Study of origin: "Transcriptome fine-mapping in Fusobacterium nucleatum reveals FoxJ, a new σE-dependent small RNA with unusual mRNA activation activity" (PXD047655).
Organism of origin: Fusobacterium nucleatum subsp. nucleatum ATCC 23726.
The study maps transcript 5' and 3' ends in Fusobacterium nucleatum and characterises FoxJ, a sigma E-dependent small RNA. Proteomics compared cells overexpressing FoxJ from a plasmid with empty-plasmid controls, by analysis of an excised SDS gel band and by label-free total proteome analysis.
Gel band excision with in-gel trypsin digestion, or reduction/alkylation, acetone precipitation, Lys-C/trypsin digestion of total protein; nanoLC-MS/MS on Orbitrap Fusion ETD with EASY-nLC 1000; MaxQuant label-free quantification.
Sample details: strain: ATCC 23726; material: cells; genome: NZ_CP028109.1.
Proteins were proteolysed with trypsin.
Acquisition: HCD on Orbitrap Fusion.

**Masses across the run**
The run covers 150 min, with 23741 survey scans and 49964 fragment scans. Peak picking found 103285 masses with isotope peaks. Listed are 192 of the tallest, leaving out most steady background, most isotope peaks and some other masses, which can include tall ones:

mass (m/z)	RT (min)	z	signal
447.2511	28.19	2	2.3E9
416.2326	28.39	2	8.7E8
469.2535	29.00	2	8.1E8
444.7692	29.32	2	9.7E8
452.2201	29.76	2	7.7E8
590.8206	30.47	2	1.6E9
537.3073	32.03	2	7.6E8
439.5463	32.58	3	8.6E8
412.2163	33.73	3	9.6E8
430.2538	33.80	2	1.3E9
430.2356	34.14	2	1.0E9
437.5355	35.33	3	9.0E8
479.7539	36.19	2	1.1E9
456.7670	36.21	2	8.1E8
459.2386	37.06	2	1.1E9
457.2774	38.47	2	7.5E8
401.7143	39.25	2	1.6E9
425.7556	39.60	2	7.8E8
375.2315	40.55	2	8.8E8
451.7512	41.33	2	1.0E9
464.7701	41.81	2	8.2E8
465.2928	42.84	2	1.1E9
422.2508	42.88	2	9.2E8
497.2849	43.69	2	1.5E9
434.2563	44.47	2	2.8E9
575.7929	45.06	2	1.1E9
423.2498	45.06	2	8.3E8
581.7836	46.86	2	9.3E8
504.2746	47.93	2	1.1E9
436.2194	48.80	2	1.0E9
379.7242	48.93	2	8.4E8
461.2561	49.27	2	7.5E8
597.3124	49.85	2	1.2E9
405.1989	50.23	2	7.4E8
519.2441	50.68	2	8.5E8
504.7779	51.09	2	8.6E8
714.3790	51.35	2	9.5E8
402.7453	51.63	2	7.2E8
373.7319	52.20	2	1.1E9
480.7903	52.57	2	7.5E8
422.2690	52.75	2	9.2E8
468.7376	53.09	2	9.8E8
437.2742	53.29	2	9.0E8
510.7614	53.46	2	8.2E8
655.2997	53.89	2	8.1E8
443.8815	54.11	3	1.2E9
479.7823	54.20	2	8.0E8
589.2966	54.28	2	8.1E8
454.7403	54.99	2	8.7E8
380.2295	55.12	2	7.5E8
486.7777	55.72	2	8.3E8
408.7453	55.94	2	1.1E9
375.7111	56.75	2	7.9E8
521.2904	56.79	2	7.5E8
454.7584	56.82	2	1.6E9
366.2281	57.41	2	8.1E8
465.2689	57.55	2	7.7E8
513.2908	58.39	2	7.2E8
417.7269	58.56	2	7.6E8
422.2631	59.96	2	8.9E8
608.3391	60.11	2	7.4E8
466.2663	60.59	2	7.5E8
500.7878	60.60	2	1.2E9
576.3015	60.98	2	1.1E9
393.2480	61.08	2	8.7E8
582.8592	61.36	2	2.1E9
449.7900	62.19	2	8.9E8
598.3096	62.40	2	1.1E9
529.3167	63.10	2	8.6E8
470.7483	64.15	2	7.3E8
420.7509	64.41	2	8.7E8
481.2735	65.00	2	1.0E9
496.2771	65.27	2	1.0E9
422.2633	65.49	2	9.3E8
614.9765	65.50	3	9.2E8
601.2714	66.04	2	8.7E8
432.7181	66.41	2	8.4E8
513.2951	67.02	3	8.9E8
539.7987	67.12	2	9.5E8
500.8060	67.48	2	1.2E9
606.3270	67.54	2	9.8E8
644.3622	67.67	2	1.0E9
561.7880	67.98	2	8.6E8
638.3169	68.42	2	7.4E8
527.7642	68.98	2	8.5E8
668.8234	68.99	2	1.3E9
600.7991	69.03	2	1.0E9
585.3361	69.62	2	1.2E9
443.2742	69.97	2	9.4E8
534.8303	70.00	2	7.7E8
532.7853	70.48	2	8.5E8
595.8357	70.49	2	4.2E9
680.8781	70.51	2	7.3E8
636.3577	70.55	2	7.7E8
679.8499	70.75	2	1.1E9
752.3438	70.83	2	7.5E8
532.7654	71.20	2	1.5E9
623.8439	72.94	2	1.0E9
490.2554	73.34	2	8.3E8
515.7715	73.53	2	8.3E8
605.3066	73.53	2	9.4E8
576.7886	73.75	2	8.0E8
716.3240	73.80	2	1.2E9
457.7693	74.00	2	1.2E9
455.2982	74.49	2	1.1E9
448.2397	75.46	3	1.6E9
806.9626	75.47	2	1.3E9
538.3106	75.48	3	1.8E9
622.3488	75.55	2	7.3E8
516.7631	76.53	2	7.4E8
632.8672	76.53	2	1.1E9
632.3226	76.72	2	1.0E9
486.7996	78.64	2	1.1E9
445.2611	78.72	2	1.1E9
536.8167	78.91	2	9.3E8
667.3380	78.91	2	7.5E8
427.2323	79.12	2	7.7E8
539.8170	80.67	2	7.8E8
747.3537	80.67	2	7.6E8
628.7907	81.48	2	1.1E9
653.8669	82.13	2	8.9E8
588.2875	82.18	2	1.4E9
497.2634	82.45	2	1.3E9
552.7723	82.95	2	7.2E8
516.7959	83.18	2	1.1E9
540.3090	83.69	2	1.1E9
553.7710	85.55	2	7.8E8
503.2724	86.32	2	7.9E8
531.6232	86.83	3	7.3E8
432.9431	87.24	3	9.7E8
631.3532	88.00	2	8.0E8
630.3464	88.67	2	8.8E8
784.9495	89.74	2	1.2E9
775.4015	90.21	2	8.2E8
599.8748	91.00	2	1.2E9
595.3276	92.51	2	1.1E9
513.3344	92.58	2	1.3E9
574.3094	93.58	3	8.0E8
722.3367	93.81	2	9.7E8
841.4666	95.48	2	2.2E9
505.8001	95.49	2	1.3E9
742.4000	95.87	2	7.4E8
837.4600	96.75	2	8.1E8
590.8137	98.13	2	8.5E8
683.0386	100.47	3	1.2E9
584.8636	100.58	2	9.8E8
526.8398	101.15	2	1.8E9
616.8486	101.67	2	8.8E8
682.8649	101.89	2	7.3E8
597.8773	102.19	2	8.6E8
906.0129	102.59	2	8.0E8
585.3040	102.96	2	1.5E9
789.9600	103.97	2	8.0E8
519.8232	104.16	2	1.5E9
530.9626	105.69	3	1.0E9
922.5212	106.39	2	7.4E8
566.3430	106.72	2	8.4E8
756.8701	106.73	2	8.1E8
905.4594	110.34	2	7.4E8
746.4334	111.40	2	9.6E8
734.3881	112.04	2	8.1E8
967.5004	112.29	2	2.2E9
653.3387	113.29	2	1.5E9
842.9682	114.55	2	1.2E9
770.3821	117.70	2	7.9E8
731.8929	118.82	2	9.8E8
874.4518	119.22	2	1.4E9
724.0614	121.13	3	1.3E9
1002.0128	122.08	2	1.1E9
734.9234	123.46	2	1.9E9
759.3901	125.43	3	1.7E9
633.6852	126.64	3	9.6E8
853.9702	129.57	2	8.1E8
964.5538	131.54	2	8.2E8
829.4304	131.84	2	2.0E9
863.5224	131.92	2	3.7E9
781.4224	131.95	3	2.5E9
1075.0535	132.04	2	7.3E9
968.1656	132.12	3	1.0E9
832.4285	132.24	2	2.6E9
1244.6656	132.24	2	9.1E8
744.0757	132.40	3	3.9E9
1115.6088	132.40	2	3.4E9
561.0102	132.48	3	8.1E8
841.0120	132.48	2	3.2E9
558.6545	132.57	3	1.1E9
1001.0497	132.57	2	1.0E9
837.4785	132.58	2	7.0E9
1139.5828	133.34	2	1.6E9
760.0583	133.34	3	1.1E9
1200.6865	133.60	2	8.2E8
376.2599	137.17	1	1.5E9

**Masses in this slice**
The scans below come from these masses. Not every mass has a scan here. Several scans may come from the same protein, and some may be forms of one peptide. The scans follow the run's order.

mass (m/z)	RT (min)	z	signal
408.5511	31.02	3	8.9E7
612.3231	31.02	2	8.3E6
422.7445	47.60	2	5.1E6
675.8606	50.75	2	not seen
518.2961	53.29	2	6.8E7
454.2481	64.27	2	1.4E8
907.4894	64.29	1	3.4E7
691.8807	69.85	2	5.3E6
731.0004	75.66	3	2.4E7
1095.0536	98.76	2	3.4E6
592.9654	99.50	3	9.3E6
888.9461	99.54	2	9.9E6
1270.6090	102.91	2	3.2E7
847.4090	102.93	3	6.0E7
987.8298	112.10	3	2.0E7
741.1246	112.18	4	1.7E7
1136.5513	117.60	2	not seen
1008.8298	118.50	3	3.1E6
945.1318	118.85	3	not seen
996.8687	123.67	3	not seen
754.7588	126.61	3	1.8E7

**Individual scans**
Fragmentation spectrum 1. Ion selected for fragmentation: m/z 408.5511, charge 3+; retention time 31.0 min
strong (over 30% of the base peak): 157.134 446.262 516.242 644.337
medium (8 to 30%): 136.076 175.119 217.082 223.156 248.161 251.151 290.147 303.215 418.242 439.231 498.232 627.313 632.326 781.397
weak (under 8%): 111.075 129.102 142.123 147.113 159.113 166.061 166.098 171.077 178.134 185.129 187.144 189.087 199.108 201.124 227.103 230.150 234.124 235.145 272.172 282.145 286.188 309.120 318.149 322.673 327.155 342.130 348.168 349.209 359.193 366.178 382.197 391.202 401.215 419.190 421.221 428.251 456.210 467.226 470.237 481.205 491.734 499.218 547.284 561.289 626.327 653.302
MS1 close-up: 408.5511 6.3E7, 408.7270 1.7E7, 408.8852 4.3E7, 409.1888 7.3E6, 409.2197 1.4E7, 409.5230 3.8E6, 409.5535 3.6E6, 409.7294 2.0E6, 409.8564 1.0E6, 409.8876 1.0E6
Peptide call: ITDLHPEDRK, probability 99%
Peak labels: 129.102 y1-H2O+; 147.113 y1+; 187.144 a2+; 286.188 y2-NH3+; 303.215 y2+; 322.673 y5++; 342.130 internal PED; 366.178 internal DLH; 382.197 y6-H2O++; 391.202 y6++; 401.215 y3-NH3+; 418.242 y3+; 439.231 y7-NH3++; 467.226 internal TDLH; 498.232 internal PEDR; 547.284 y4+; 626.327 y5-H2O+; 627.313 y5-NH3+; 644.337 y5+; 781.397 y6+

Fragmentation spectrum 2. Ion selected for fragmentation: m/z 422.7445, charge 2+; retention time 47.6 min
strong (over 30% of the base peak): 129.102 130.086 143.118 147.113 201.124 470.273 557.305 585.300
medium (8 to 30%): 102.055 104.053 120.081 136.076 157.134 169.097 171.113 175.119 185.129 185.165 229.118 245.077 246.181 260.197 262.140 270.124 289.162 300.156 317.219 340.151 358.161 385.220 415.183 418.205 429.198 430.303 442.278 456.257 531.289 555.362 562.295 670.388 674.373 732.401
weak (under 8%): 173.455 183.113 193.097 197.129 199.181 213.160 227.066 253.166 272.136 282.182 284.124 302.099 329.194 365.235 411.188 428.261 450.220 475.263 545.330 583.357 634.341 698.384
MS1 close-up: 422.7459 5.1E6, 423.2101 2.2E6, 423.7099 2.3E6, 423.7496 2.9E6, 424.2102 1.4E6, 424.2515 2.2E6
Peptide call: AVEDLAVK, probability 99%
Peak labels: 102.055 imm(E); 129.102 y1-H2O+; 130.086 y1-NH3+; 143.118 a2+; 147.113 y1+; 171.113 b2+; 246.181 y2+; 300.156 b3+; 317.219 y3+; 340.151 internal EDL-H2O; 358.161 internal EDL; 415.183 b4+; 429.198 internal EDLA; 430.303 y4+; 545.330 y5+; 674.373 y6+

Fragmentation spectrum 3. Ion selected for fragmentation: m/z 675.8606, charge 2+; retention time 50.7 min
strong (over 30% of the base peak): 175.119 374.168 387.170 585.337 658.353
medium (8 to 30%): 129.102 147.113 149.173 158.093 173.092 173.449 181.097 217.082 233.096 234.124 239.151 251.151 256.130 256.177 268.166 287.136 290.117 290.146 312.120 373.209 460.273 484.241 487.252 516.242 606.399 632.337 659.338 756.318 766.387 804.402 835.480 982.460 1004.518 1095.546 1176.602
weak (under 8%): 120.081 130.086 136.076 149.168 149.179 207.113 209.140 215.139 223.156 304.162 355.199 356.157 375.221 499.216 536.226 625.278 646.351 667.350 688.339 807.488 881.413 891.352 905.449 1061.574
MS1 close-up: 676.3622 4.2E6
Peptide call: VRITDLHPEDR, probability 99%
Peak labels: 158.093 y1-NH3+; 175.119 y1+; 239.151 b2-NH3+; 256.177 b2+; 290.146 y2+; 499.216 y4-NH3+; 516.242 y4+; 585.337 b5+; 667.350 precursor-NH3++; 766.387 y6+; 807.488 a7+; 835.480 b7+; 881.413 y7+; 982.460 y8+; 1061.574 b9+; 1095.546 y9+; 1176.602 b10+

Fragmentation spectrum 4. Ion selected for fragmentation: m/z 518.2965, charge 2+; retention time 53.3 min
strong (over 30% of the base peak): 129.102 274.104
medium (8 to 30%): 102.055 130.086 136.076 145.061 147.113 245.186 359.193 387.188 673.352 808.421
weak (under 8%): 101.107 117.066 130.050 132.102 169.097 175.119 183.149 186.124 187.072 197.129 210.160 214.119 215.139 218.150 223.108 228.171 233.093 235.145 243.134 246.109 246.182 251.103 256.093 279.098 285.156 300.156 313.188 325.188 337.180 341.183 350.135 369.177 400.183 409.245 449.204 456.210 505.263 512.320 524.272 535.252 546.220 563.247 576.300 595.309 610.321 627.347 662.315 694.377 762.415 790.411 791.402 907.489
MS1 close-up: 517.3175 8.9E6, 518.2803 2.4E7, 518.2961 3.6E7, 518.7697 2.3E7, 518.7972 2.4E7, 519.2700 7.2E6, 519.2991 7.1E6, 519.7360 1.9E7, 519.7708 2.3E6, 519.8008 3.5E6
Peptide call: KVNVADYVK, probability 99%
Peak labels: 101.107 a1+; 129.102 y1-H2O+; 130.086 y1-NH3+; 136.076 imm(Y); 147.113 y1+; 210.160 b2-H2O+; 228.171 b2+; 246.182 y2+; 285.156 internal NVA; 313.188 internal VNV; 325.188 b3-NH3+; 350.135 internal ADY; 400.183 internal NVAD; 409.245 y3+; 449.204 internal VADY; 512.320 b5+; 524.272 y4+; 595.309 y5+; 610.321 b6-NH3+; 627.347 b6+; 694.377 y6+; 762.415 a7+; 790.411 b7+; 808.421 y7+; 907.489 y8+

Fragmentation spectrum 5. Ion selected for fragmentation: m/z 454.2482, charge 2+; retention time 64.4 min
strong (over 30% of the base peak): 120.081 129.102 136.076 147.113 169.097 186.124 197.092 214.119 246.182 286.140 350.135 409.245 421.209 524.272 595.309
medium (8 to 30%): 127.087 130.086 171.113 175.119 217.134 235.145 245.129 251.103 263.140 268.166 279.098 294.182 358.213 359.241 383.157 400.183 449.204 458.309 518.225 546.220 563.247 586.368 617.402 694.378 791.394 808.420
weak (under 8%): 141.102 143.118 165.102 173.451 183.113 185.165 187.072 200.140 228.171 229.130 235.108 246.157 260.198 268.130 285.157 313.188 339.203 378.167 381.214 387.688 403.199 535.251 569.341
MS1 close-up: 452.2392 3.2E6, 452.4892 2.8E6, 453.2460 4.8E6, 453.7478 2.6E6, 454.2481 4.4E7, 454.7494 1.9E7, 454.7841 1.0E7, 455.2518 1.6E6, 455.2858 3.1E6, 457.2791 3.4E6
Relative to scan 4, the neutral mass is about 128.10 Da lighter. Shared peaks include scan 4's y1+, y2+, y3+, y4+, y5+, y6+ and y7+.
Peptide call: VNVADYVK, probability 99%
Peak labels: 129.102 y1-H2O+; 130.086 y1-NH3+; 136.076 imm(Y); 143.118 internal VA-CO; 147.113 y1+; 171.113 internal VA; 186.124 a2+; 187.072 internal AD; 197.092 b2-NH3+; 214.119 b2+; 228.171 y2-H2O+; 235.145 internal YV-CO; 246.182 y2+; 251.103 internal DY-CO; 263.140 internal YV; 279.098 internal DY; 285.157 internal NVA; 286.140 internal VAD; 313.188 b3+; 350.135 internal ADY; 378.167 internal DYV; 400.183 internal NVAD; 409.245 y3+; 449.204 internal VADY; 524.272 y4+; 595.309 y5+; 694.378 y6+; 791.394 y7-NH3+; 808.420 y7+

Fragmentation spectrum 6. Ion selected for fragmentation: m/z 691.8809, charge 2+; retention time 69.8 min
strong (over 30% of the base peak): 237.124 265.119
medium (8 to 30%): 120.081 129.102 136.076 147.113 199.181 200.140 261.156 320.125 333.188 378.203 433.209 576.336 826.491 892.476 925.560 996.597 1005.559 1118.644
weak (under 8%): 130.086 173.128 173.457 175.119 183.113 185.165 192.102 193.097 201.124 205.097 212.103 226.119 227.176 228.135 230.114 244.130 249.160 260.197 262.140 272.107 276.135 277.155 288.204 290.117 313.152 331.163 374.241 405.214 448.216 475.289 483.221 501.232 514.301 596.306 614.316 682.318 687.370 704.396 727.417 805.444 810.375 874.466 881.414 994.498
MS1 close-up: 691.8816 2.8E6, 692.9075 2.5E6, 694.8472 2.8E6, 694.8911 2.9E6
Peptide call: TYLLSTQTTLNK, probability 99%
Peak labels: 129.102 y1-H2O+; 130.086 y1-NH3+; 136.076 imm(Y); 147.113 y1+; 173.128 internal LS-CO; 183.113 internal LS-H2O; 199.181 internal LL-CO; 200.140 internal LN-CO; 201.124 internal LS; 212.103 internal TQ-H2O; 227.176 internal LL; 228.135 internal LN; 230.114 internal TQ; 237.124 a2+; 244.130 y2-NH3+; 249.160 internal YL-CO; 261.156 y2+; 265.119 b2+; 277.155 internal YL; 313.152 internal TQT-H2O; 331.163 internal TQT; 374.241 y3+; 378.203 b3+; 475.289 y4+; 576.336 y5+; 687.370 y6-NH3+; 704.396 y6+; 805.444 y7+; 874.466 y8-H2O+; 892.476 y8+; 1005.559 y9+; 1118.644 y10+

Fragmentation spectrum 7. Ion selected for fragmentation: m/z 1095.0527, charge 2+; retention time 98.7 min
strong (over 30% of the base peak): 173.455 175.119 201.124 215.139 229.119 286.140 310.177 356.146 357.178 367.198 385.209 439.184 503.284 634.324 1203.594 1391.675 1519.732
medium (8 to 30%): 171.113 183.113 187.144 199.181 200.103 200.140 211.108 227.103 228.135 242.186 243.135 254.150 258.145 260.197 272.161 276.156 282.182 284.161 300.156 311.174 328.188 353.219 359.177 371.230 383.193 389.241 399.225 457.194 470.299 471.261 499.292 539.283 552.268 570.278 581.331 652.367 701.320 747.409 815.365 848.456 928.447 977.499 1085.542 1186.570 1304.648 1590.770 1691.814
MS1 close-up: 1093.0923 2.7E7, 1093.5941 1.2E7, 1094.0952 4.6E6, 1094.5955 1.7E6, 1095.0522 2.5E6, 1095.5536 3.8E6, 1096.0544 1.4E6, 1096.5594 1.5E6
Peptide call: EVVGITAGASTPEETIMNIEK, probability 99%
Peak labels: 171.113 internal GI; 187.144 internal IT-CO; 200.103 internal AGA; 200.140 internal NI-CO; 201.124 a2+; 211.108 b2-H2O+; 215.139 internal IT; 227.103 internal PE; 228.135 internal NI; 229.119 b2+; 243.135 internal IE; 254.150 internal GIT-H2O; 258.145 y2-H2O+; 272.161 internal GIT; 276.156 y2+; 286.140 internal STP; 310.177 b3-H2O+; 328.188 b3+; 356.146 internal PEE; 357.178 internal NIE; 359.177 internal IMN; 367.198 b4-H2O+; 371.230 y3-H2O+; 385.209 b4+; 389.241 y3+; 457.194 internal TPEE; 503.284 y4+; 570.278 internal PEETI; 581.331 b6-H2O+; 634.324 y5+; 652.367 b7-H2O+; 701.320 internal PEETIM; 747.409 y6+; 848.456 y7+; 977.499 y8+; 1186.570 y10-NH3+; 1203.594 y10+; 1304.648 y11+; 1391.675 y12+; 1519.732 y14+; 1590.770 y15+; 1691.814 y16+

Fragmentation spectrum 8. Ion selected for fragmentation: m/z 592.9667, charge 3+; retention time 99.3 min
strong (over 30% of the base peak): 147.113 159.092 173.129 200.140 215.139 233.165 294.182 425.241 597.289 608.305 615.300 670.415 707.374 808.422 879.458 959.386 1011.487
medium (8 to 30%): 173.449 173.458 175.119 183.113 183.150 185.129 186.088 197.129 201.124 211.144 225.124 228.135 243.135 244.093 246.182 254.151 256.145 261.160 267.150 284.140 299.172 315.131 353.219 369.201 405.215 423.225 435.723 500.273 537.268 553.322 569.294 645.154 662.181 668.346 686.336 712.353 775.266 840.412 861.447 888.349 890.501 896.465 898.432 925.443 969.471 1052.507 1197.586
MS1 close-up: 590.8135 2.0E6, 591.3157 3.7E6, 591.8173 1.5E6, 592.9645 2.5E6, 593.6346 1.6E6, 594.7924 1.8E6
Peptide call: KLEEDPWATVANEFK, probability 99%
Peak labels: 147.113 y1+; 159.092 imm(W); 173.129 internal TV-CO; 183.113 internal TV-H2O; 186.088 internal AN; 201.124 internal TV; 215.139 internal LE-CO; 225.124 internal LE-H2O; 243.135 internal LE; 244.093 internal NE; 256.145 internal PW-CO; 284.140 internal PW; 294.182 y2+; 315.131 internal ANE; 353.219 b3-H2O+; 405.215 y3-H2O+; 423.225 y3+; 500.273 b4+; 537.268 y4+; 597.289 b5-H2O+; 608.305 y5+; 615.300 b5+; 707.374 y6+; 712.353 b6+; 808.422 y7+; 861.447 y8-H2O+; 879.458 y8+; 898.432 b7+; 969.471 b8+; 1052.507 b9-H2O+

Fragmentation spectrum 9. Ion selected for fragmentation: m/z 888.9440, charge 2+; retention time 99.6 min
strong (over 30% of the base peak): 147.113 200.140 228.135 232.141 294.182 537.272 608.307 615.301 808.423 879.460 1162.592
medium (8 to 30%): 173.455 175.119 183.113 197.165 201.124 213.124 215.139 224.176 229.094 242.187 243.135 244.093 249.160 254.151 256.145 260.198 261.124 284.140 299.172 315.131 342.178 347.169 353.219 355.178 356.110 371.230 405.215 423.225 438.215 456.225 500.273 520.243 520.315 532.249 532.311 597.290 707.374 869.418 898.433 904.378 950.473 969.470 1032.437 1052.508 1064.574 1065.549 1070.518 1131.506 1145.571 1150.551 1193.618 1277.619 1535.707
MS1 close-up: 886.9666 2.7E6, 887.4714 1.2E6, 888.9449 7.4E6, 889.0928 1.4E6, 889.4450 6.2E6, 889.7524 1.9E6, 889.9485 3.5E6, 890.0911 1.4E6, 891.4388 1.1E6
Same neutral mass as scan 8, at another charge and at about the same time. Recurring here: that scan's y1+, y2+, y3+, y4+, y5+, y6+, y7+ and y8+.
Peptide call: KLEEDPWATVANEFK, probability 99%
Peak labels: 147.113 y1+; 183.113 internal TV-H2O; 201.124 internal TV; 215.139 internal LE-CO; 224.176 b2-H2O+; 242.187 b2+; 243.135 internal LE; 244.093 internal NE; 256.145 internal PW-CO; 284.140 internal PW; 294.182 y2+; 315.131 internal ANE; 353.219 b3-H2O+; 355.178 internal PWA; 371.230 b3+; 405.215 y3-H2O+; 423.225 y3+; 456.225 internal PWAT; 500.273 b4+; 520.243 y4-NH3+; 537.272 y4+; 597.290 b5-H2O+; 608.307 y5+; 615.301 b5+; 707.374 y6+; 808.423 y7+; 879.460 y8+; 898.433 b7+; 969.470 b8+; 1052.508 b9-H2O+; 1065.549 y9+; 1070.518 b9+; 1145.571 y10-NH3+; 1162.592 y10+; 1277.619 y11+; 1535.707 y13+
Likely interfering peptide: GGLSEAQHGIAELGTIVQEQDNADGR, charge 3, m/z 889.10; its peaks: 175.119 y1+; 228.135 b3+; 232.141 y2+; 347.169 y3+; 532.249 y5+; 904.378 y8+; 950.473 b10+; 1032.437 y9+; 1131.506 y10+; 1150.551 b12+

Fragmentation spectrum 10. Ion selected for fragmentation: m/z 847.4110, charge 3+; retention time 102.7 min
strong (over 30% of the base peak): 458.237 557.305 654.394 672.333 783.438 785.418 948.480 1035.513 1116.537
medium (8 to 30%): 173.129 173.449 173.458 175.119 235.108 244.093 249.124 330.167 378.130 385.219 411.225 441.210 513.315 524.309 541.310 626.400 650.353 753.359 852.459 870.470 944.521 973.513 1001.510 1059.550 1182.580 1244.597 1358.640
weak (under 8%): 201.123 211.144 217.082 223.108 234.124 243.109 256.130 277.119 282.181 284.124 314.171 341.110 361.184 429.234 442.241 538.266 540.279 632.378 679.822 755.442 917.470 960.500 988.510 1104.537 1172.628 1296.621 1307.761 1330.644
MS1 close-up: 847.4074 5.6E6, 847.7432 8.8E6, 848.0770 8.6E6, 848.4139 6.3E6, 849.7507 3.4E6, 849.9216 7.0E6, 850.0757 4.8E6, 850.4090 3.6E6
Peptide call: RVEGVIESMDQNFSYLDVPGER, probability 99%
Peak labels: 175.119 y1+; 217.082 internal ES; 235.108 internal FS; 243.109 internal QN; 244.093 internal DQ; 284.124 internal PGE; 330.167 internal IES; 361.184 y3+; 385.219 b3+; 429.234 internal VIES; 441.210 y4-NH3+; 442.241 b4+; 458.237 y4+; 513.315 a5+; 540.279 y5-NH3+; 541.310 b5+; 557.305 y5+; 626.400 a6+; 654.394 b6+; 672.333 y6+; 679.822 b12++; 753.359 b13++; 755.442 a7+; 783.438 b7+; 785.418 y7+; 852.459 b8-H2O+; 870.470 b8+; 948.480 y8+; 973.513 a9+; 1001.510 b9+; 1035.513 y9+; 1116.537 b10+; 1182.580 y10+; 1244.597 b11+; 1296.621 y11+; 1330.644 a12+; 1358.640 b12+

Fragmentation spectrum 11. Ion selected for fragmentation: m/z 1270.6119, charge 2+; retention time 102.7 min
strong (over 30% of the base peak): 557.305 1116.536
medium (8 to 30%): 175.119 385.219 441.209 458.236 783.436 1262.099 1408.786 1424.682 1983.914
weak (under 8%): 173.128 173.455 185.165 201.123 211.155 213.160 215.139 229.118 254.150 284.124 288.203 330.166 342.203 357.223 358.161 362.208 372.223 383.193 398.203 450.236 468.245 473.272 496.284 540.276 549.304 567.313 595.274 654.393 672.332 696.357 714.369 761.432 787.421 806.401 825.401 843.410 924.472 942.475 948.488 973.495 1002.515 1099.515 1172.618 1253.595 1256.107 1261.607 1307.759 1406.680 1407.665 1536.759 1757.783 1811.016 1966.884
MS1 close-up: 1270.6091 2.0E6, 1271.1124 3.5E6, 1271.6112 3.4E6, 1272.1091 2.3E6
Same neutral mass as scan 10, at another charge and at about the same time. The peaks in common include scan 10's b6+, b7+, b10+, y1+, y4+, y5+, y6+ and y8+.
Peptide call: RVEGVIESMDQNFSYLDVPGER, probability 90%
Peak labels: 175.119 y1+; 185.165 internal VI-CO; 201.123 internal VE-CO; 213.160 internal VI; 229.118 internal VE; 254.150 internal VPG; 284.124 internal PGE; 330.166 internal IES; 342.203 internal VIE; 357.223 a3+; 383.193 internal VPGE; 385.219 b3+; 441.209 y4-NH3+; 458.236 y4+; 540.276 y5-NH3+; 557.305 y5+; 654.393 b6+; 672.332 y6+; 783.436 b7+; 948.488 y8+; 1099.515 b10-NH3+; 1116.536 b10+; 1261.607 precursor-H2O++; 1262.099 precursor-NH3++; 1406.680 y12-H2O+; 1407.665 y12-NH3+; 1424.682 y12+; 1757.783 y15+; 1966.884 b17-NH3+; 1983.914 b17+

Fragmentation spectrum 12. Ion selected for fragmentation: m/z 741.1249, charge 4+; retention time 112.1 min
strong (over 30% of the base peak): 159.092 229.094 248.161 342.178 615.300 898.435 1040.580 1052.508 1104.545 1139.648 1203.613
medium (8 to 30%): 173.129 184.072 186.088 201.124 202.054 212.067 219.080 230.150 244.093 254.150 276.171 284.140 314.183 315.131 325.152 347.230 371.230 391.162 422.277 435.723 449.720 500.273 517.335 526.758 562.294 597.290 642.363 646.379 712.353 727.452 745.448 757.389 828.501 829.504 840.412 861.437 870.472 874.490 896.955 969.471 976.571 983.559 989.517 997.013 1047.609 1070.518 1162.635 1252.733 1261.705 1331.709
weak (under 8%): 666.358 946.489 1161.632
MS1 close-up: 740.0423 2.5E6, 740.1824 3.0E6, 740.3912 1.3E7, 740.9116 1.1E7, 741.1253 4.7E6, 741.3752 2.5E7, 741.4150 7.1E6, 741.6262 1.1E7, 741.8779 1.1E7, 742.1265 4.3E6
Compared with scan 8, the neutral mass is about 1184.59 Da heavier. Recurring here: that scan's b4+, b5+, b6+, b7+ and b8+. Moved by the same mass: scan 8's y1+ to 1331.709 (y12+ here).
Peptide call: KLEEDPWATVANEFKVDDEVEGIVTK, probability 99%
Peak labels: 159.092 imm(W); 173.129 internal TV-CO; 186.088 internal AN; 201.124 internal TV; 230.150 y2-H2O+; 244.093 internal NE; 248.161 y2+; 276.171 internal FK; 284.140 internal PW; 315.131 internal ANE; 347.230 y3+; 371.230 b3+; 391.162 internal NEF; 449.720 b7++; 500.273 b4+; 517.335 y5+; 526.758 b9-H2O++; 597.290 b5-H2O+; 615.300 b5+; 646.379 y6+; 666.358 y12++; 712.353 b6+; 745.448 y7+; 861.437 y15++; 874.490 y8+; 896.955 y16++; 898.435 b7+; 946.489 y17++; 969.471 b8+; 989.517 y9+; 997.013 y18++; 1052.508 b9-H2O+; 1070.518 b9+; 1104.545 y10+; 1203.613 y11+; 1331.709 y12+

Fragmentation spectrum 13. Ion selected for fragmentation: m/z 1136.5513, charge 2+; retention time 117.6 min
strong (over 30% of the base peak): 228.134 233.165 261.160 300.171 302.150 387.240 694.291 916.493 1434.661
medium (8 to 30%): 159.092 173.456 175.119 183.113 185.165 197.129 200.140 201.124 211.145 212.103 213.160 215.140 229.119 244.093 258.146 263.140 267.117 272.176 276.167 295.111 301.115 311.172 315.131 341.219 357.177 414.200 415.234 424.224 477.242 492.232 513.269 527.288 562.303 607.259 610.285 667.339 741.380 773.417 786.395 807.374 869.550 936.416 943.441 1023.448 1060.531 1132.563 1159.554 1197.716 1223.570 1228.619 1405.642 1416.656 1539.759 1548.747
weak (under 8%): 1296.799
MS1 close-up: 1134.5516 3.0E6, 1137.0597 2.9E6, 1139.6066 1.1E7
Peptide call: FLYPGFLPNSLSEISDSEEK, probability 99%
Peak labels: 233.165 a2+; 258.146 y2-H2O+; 261.160 b2+; 302.150 internal PGF; 415.234 internal PGFL; 424.224 b3+; 492.232 y4+; 607.259 y5+; 694.291 y6+; 807.374 y7+; 936.416 y8+; 1023.448 y9+; 1223.570 y11+; 1416.656 y13-H2O+; 1434.661 y13+

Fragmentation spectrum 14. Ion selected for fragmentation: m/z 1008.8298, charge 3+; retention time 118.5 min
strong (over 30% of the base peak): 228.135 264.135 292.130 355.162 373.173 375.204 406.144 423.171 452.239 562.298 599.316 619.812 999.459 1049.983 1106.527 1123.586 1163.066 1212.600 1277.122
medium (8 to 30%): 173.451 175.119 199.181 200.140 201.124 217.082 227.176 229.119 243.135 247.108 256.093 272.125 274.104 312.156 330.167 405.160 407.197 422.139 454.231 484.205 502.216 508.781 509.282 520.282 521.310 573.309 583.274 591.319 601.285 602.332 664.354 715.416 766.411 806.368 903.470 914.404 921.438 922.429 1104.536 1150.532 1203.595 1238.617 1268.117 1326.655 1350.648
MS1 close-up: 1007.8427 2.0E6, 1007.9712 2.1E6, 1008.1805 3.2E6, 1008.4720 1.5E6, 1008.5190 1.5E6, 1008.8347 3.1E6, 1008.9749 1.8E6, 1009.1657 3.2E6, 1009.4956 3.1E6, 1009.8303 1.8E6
Peptide call: VGDTVEVLITGLSEEEDDQEYITASRR, probability 99%
Peak labels: 175.119 y1+; 199.181 internal LI-CO; 201.124 internal TV; 217.082 internal DT; 227.176 internal LI; 229.119 internal VE; 256.093 internal GDT-H2O; 272.125 b3+; 274.104 internal GDT; 312.156 internal TVE-H2O; 330.167 internal TVE; 355.162 b4-H2O+; 373.173 b4+; 454.231 b5-H2O+; 562.298 y9++; 573.309 y5-NH3+; 583.274 b6-H2O+; 601.285 b6+; 619.812 y10++; 806.368 y13++; 914.404 y15++; 999.459 y17++; 1049.983 y18++; 1106.527 y19++; 1123.586 y9+; 1163.066 y20++; 1203.595 y21-H2O++; 1212.600 y21++; 1238.617 y10+; 1268.117 y22-H2O++; 1277.122 y22++; 1326.655 y23++

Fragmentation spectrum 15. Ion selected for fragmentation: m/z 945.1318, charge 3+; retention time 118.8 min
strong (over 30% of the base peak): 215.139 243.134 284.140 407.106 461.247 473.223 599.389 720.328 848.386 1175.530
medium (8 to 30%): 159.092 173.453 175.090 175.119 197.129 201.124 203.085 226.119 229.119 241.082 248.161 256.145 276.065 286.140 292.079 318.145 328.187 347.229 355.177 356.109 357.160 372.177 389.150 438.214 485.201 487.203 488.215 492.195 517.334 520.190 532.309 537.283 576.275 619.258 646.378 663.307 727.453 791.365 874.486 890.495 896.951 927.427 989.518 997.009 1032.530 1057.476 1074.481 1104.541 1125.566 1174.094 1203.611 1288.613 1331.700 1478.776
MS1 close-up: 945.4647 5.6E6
Against scan 12, the neutral mass is about 128.10 Da lighter. Shared peaks include that scan's y6+, y8+, y9+, y10+, y11+, y12+, y16++ and y18++. Shifted by that mass: scan 12's b3+ to 243.134 (b2+ here), b4+ to 372.177 (b3+ here), b5+ to 487.203 (b4+ here).
Peptide call: LEEDPWATVANEFKVDDEVEGIVTK, probability 99%
Peak labels: 159.092 imm(W); 215.139 a2+; 243.134 b2+; 248.161 y2+; 286.140 internal VEG; 347.229 y3+; 355.177 internal PWA; 372.177 b3+; 487.203 b4+; 517.334 y5+; 646.378 y6+; 874.486 y8+; 896.951 y16++; 989.518 y9+; 997.009 y18++; 1032.530 y19++; 1104.541 y10+; 1125.566 y20++; 1174.094 y21++; 1203.611 y11+; 1331.700 y12+; 1478.776 y13+

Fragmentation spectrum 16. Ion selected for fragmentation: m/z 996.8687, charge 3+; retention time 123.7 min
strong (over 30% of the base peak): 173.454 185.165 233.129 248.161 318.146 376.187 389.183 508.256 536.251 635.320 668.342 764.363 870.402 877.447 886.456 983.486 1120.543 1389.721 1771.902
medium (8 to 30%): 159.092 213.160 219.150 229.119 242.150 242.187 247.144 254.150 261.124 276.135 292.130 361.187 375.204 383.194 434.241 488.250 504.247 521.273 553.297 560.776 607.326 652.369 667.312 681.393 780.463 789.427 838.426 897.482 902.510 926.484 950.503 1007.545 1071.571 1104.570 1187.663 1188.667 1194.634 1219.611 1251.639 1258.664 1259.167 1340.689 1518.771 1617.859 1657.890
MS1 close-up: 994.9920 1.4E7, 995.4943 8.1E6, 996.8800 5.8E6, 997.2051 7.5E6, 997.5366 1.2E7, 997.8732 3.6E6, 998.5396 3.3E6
Peptide call: VLPYGAFVEIKPGVEGLVHISDFSWTK, probability 99%
Peak labels: 159.092 imm(W); 185.165 a2+; 213.160 b2+; 219.150 internal FV-CO; 229.119 internal VE; 233.129 internal PY-CO; 242.187 internal IK; 247.144 internal FV; 248.161 y2+; 254.150 internal PGV; 261.124 internal PY; 276.135 internal GAF; 292.130 internal YGA; 318.146 internal PYG; 375.204 internal GAFV; 376.187 internal FVE; 383.194 internal PGVE; 389.183 internal PYGA; 434.241 y3+; 504.247 y4-NH3+; 521.273 y4+; 536.251 internal PYGAF; 553.297 internal PGVEGL; 560.776 y9++; 635.320 internal PYGAFV; 668.342 y5+; 870.402 y7+; 877.447 y16-H2O++; 886.456 y16++; 950.503 y17++; 983.486 y8+; 1071.571 y19++; 1120.543 y9+; 1194.634 y21++; 1219.611 y10+; 1258.664 y23++; 1259.167 y23++ isotope; 1389.721 y12+; 1518.771 y13+; 1771.902 y16+

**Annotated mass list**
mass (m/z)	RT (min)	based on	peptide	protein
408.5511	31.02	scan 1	ITDLHPEDRK	ispH
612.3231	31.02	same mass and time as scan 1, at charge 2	ITDLHPEDRK	ispH
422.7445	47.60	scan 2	AVEDLAVK	ispH
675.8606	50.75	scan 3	VRITDLHPEDR	ispH
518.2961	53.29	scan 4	KVNVADYVK	ispH
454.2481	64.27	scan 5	VNVADYVK	ispH
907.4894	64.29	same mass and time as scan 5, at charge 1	VNVADYVK	ispH
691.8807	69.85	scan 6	TYLLSTQTTLNK	ispH
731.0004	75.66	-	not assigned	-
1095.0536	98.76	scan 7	EVVGITAGASTPEETIMNIEK	ispH
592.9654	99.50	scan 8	KLEEDPWATVANEFK	ispH
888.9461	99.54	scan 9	KLEEDPWATVANEFK	ispH
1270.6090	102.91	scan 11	RVEGVIESMDQNFSYLDVPGER	ispH
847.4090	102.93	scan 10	RVEGVIESMDQNFSYLDVPGER	ispH
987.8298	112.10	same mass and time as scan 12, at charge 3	KLEEDPWATVANEFKVDDEVEGIVTK	a variant or close relative of ispH
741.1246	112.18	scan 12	KLEEDPWATVANEFKVDDEVEGIVTK	a variant or close relative of ispH
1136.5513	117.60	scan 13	FLYPGFLPNSLSEISDSEEK	ispH
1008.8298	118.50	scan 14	VGDTVEVLITGLSEEEDDQEYITASRR	a variant or close relative of ispH
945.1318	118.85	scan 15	LEEDPWATVANEFKVDDEVEGIVTK	a variant or close relative of ispH
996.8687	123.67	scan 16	VLPYGAFVEIKPGVEGLVHISDFSWTK	ispH
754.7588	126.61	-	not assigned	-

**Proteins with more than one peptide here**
- Scans 1, 2, 3, 4, 5, 6, 7, 8, 9, 10, 11, 12, 13, 14, 15 and 16: 14 peptides of 4-hydroxy-3-methylbut-2-enyl diphosphate reductase (ispH, Q8RI52) or of its close relatives.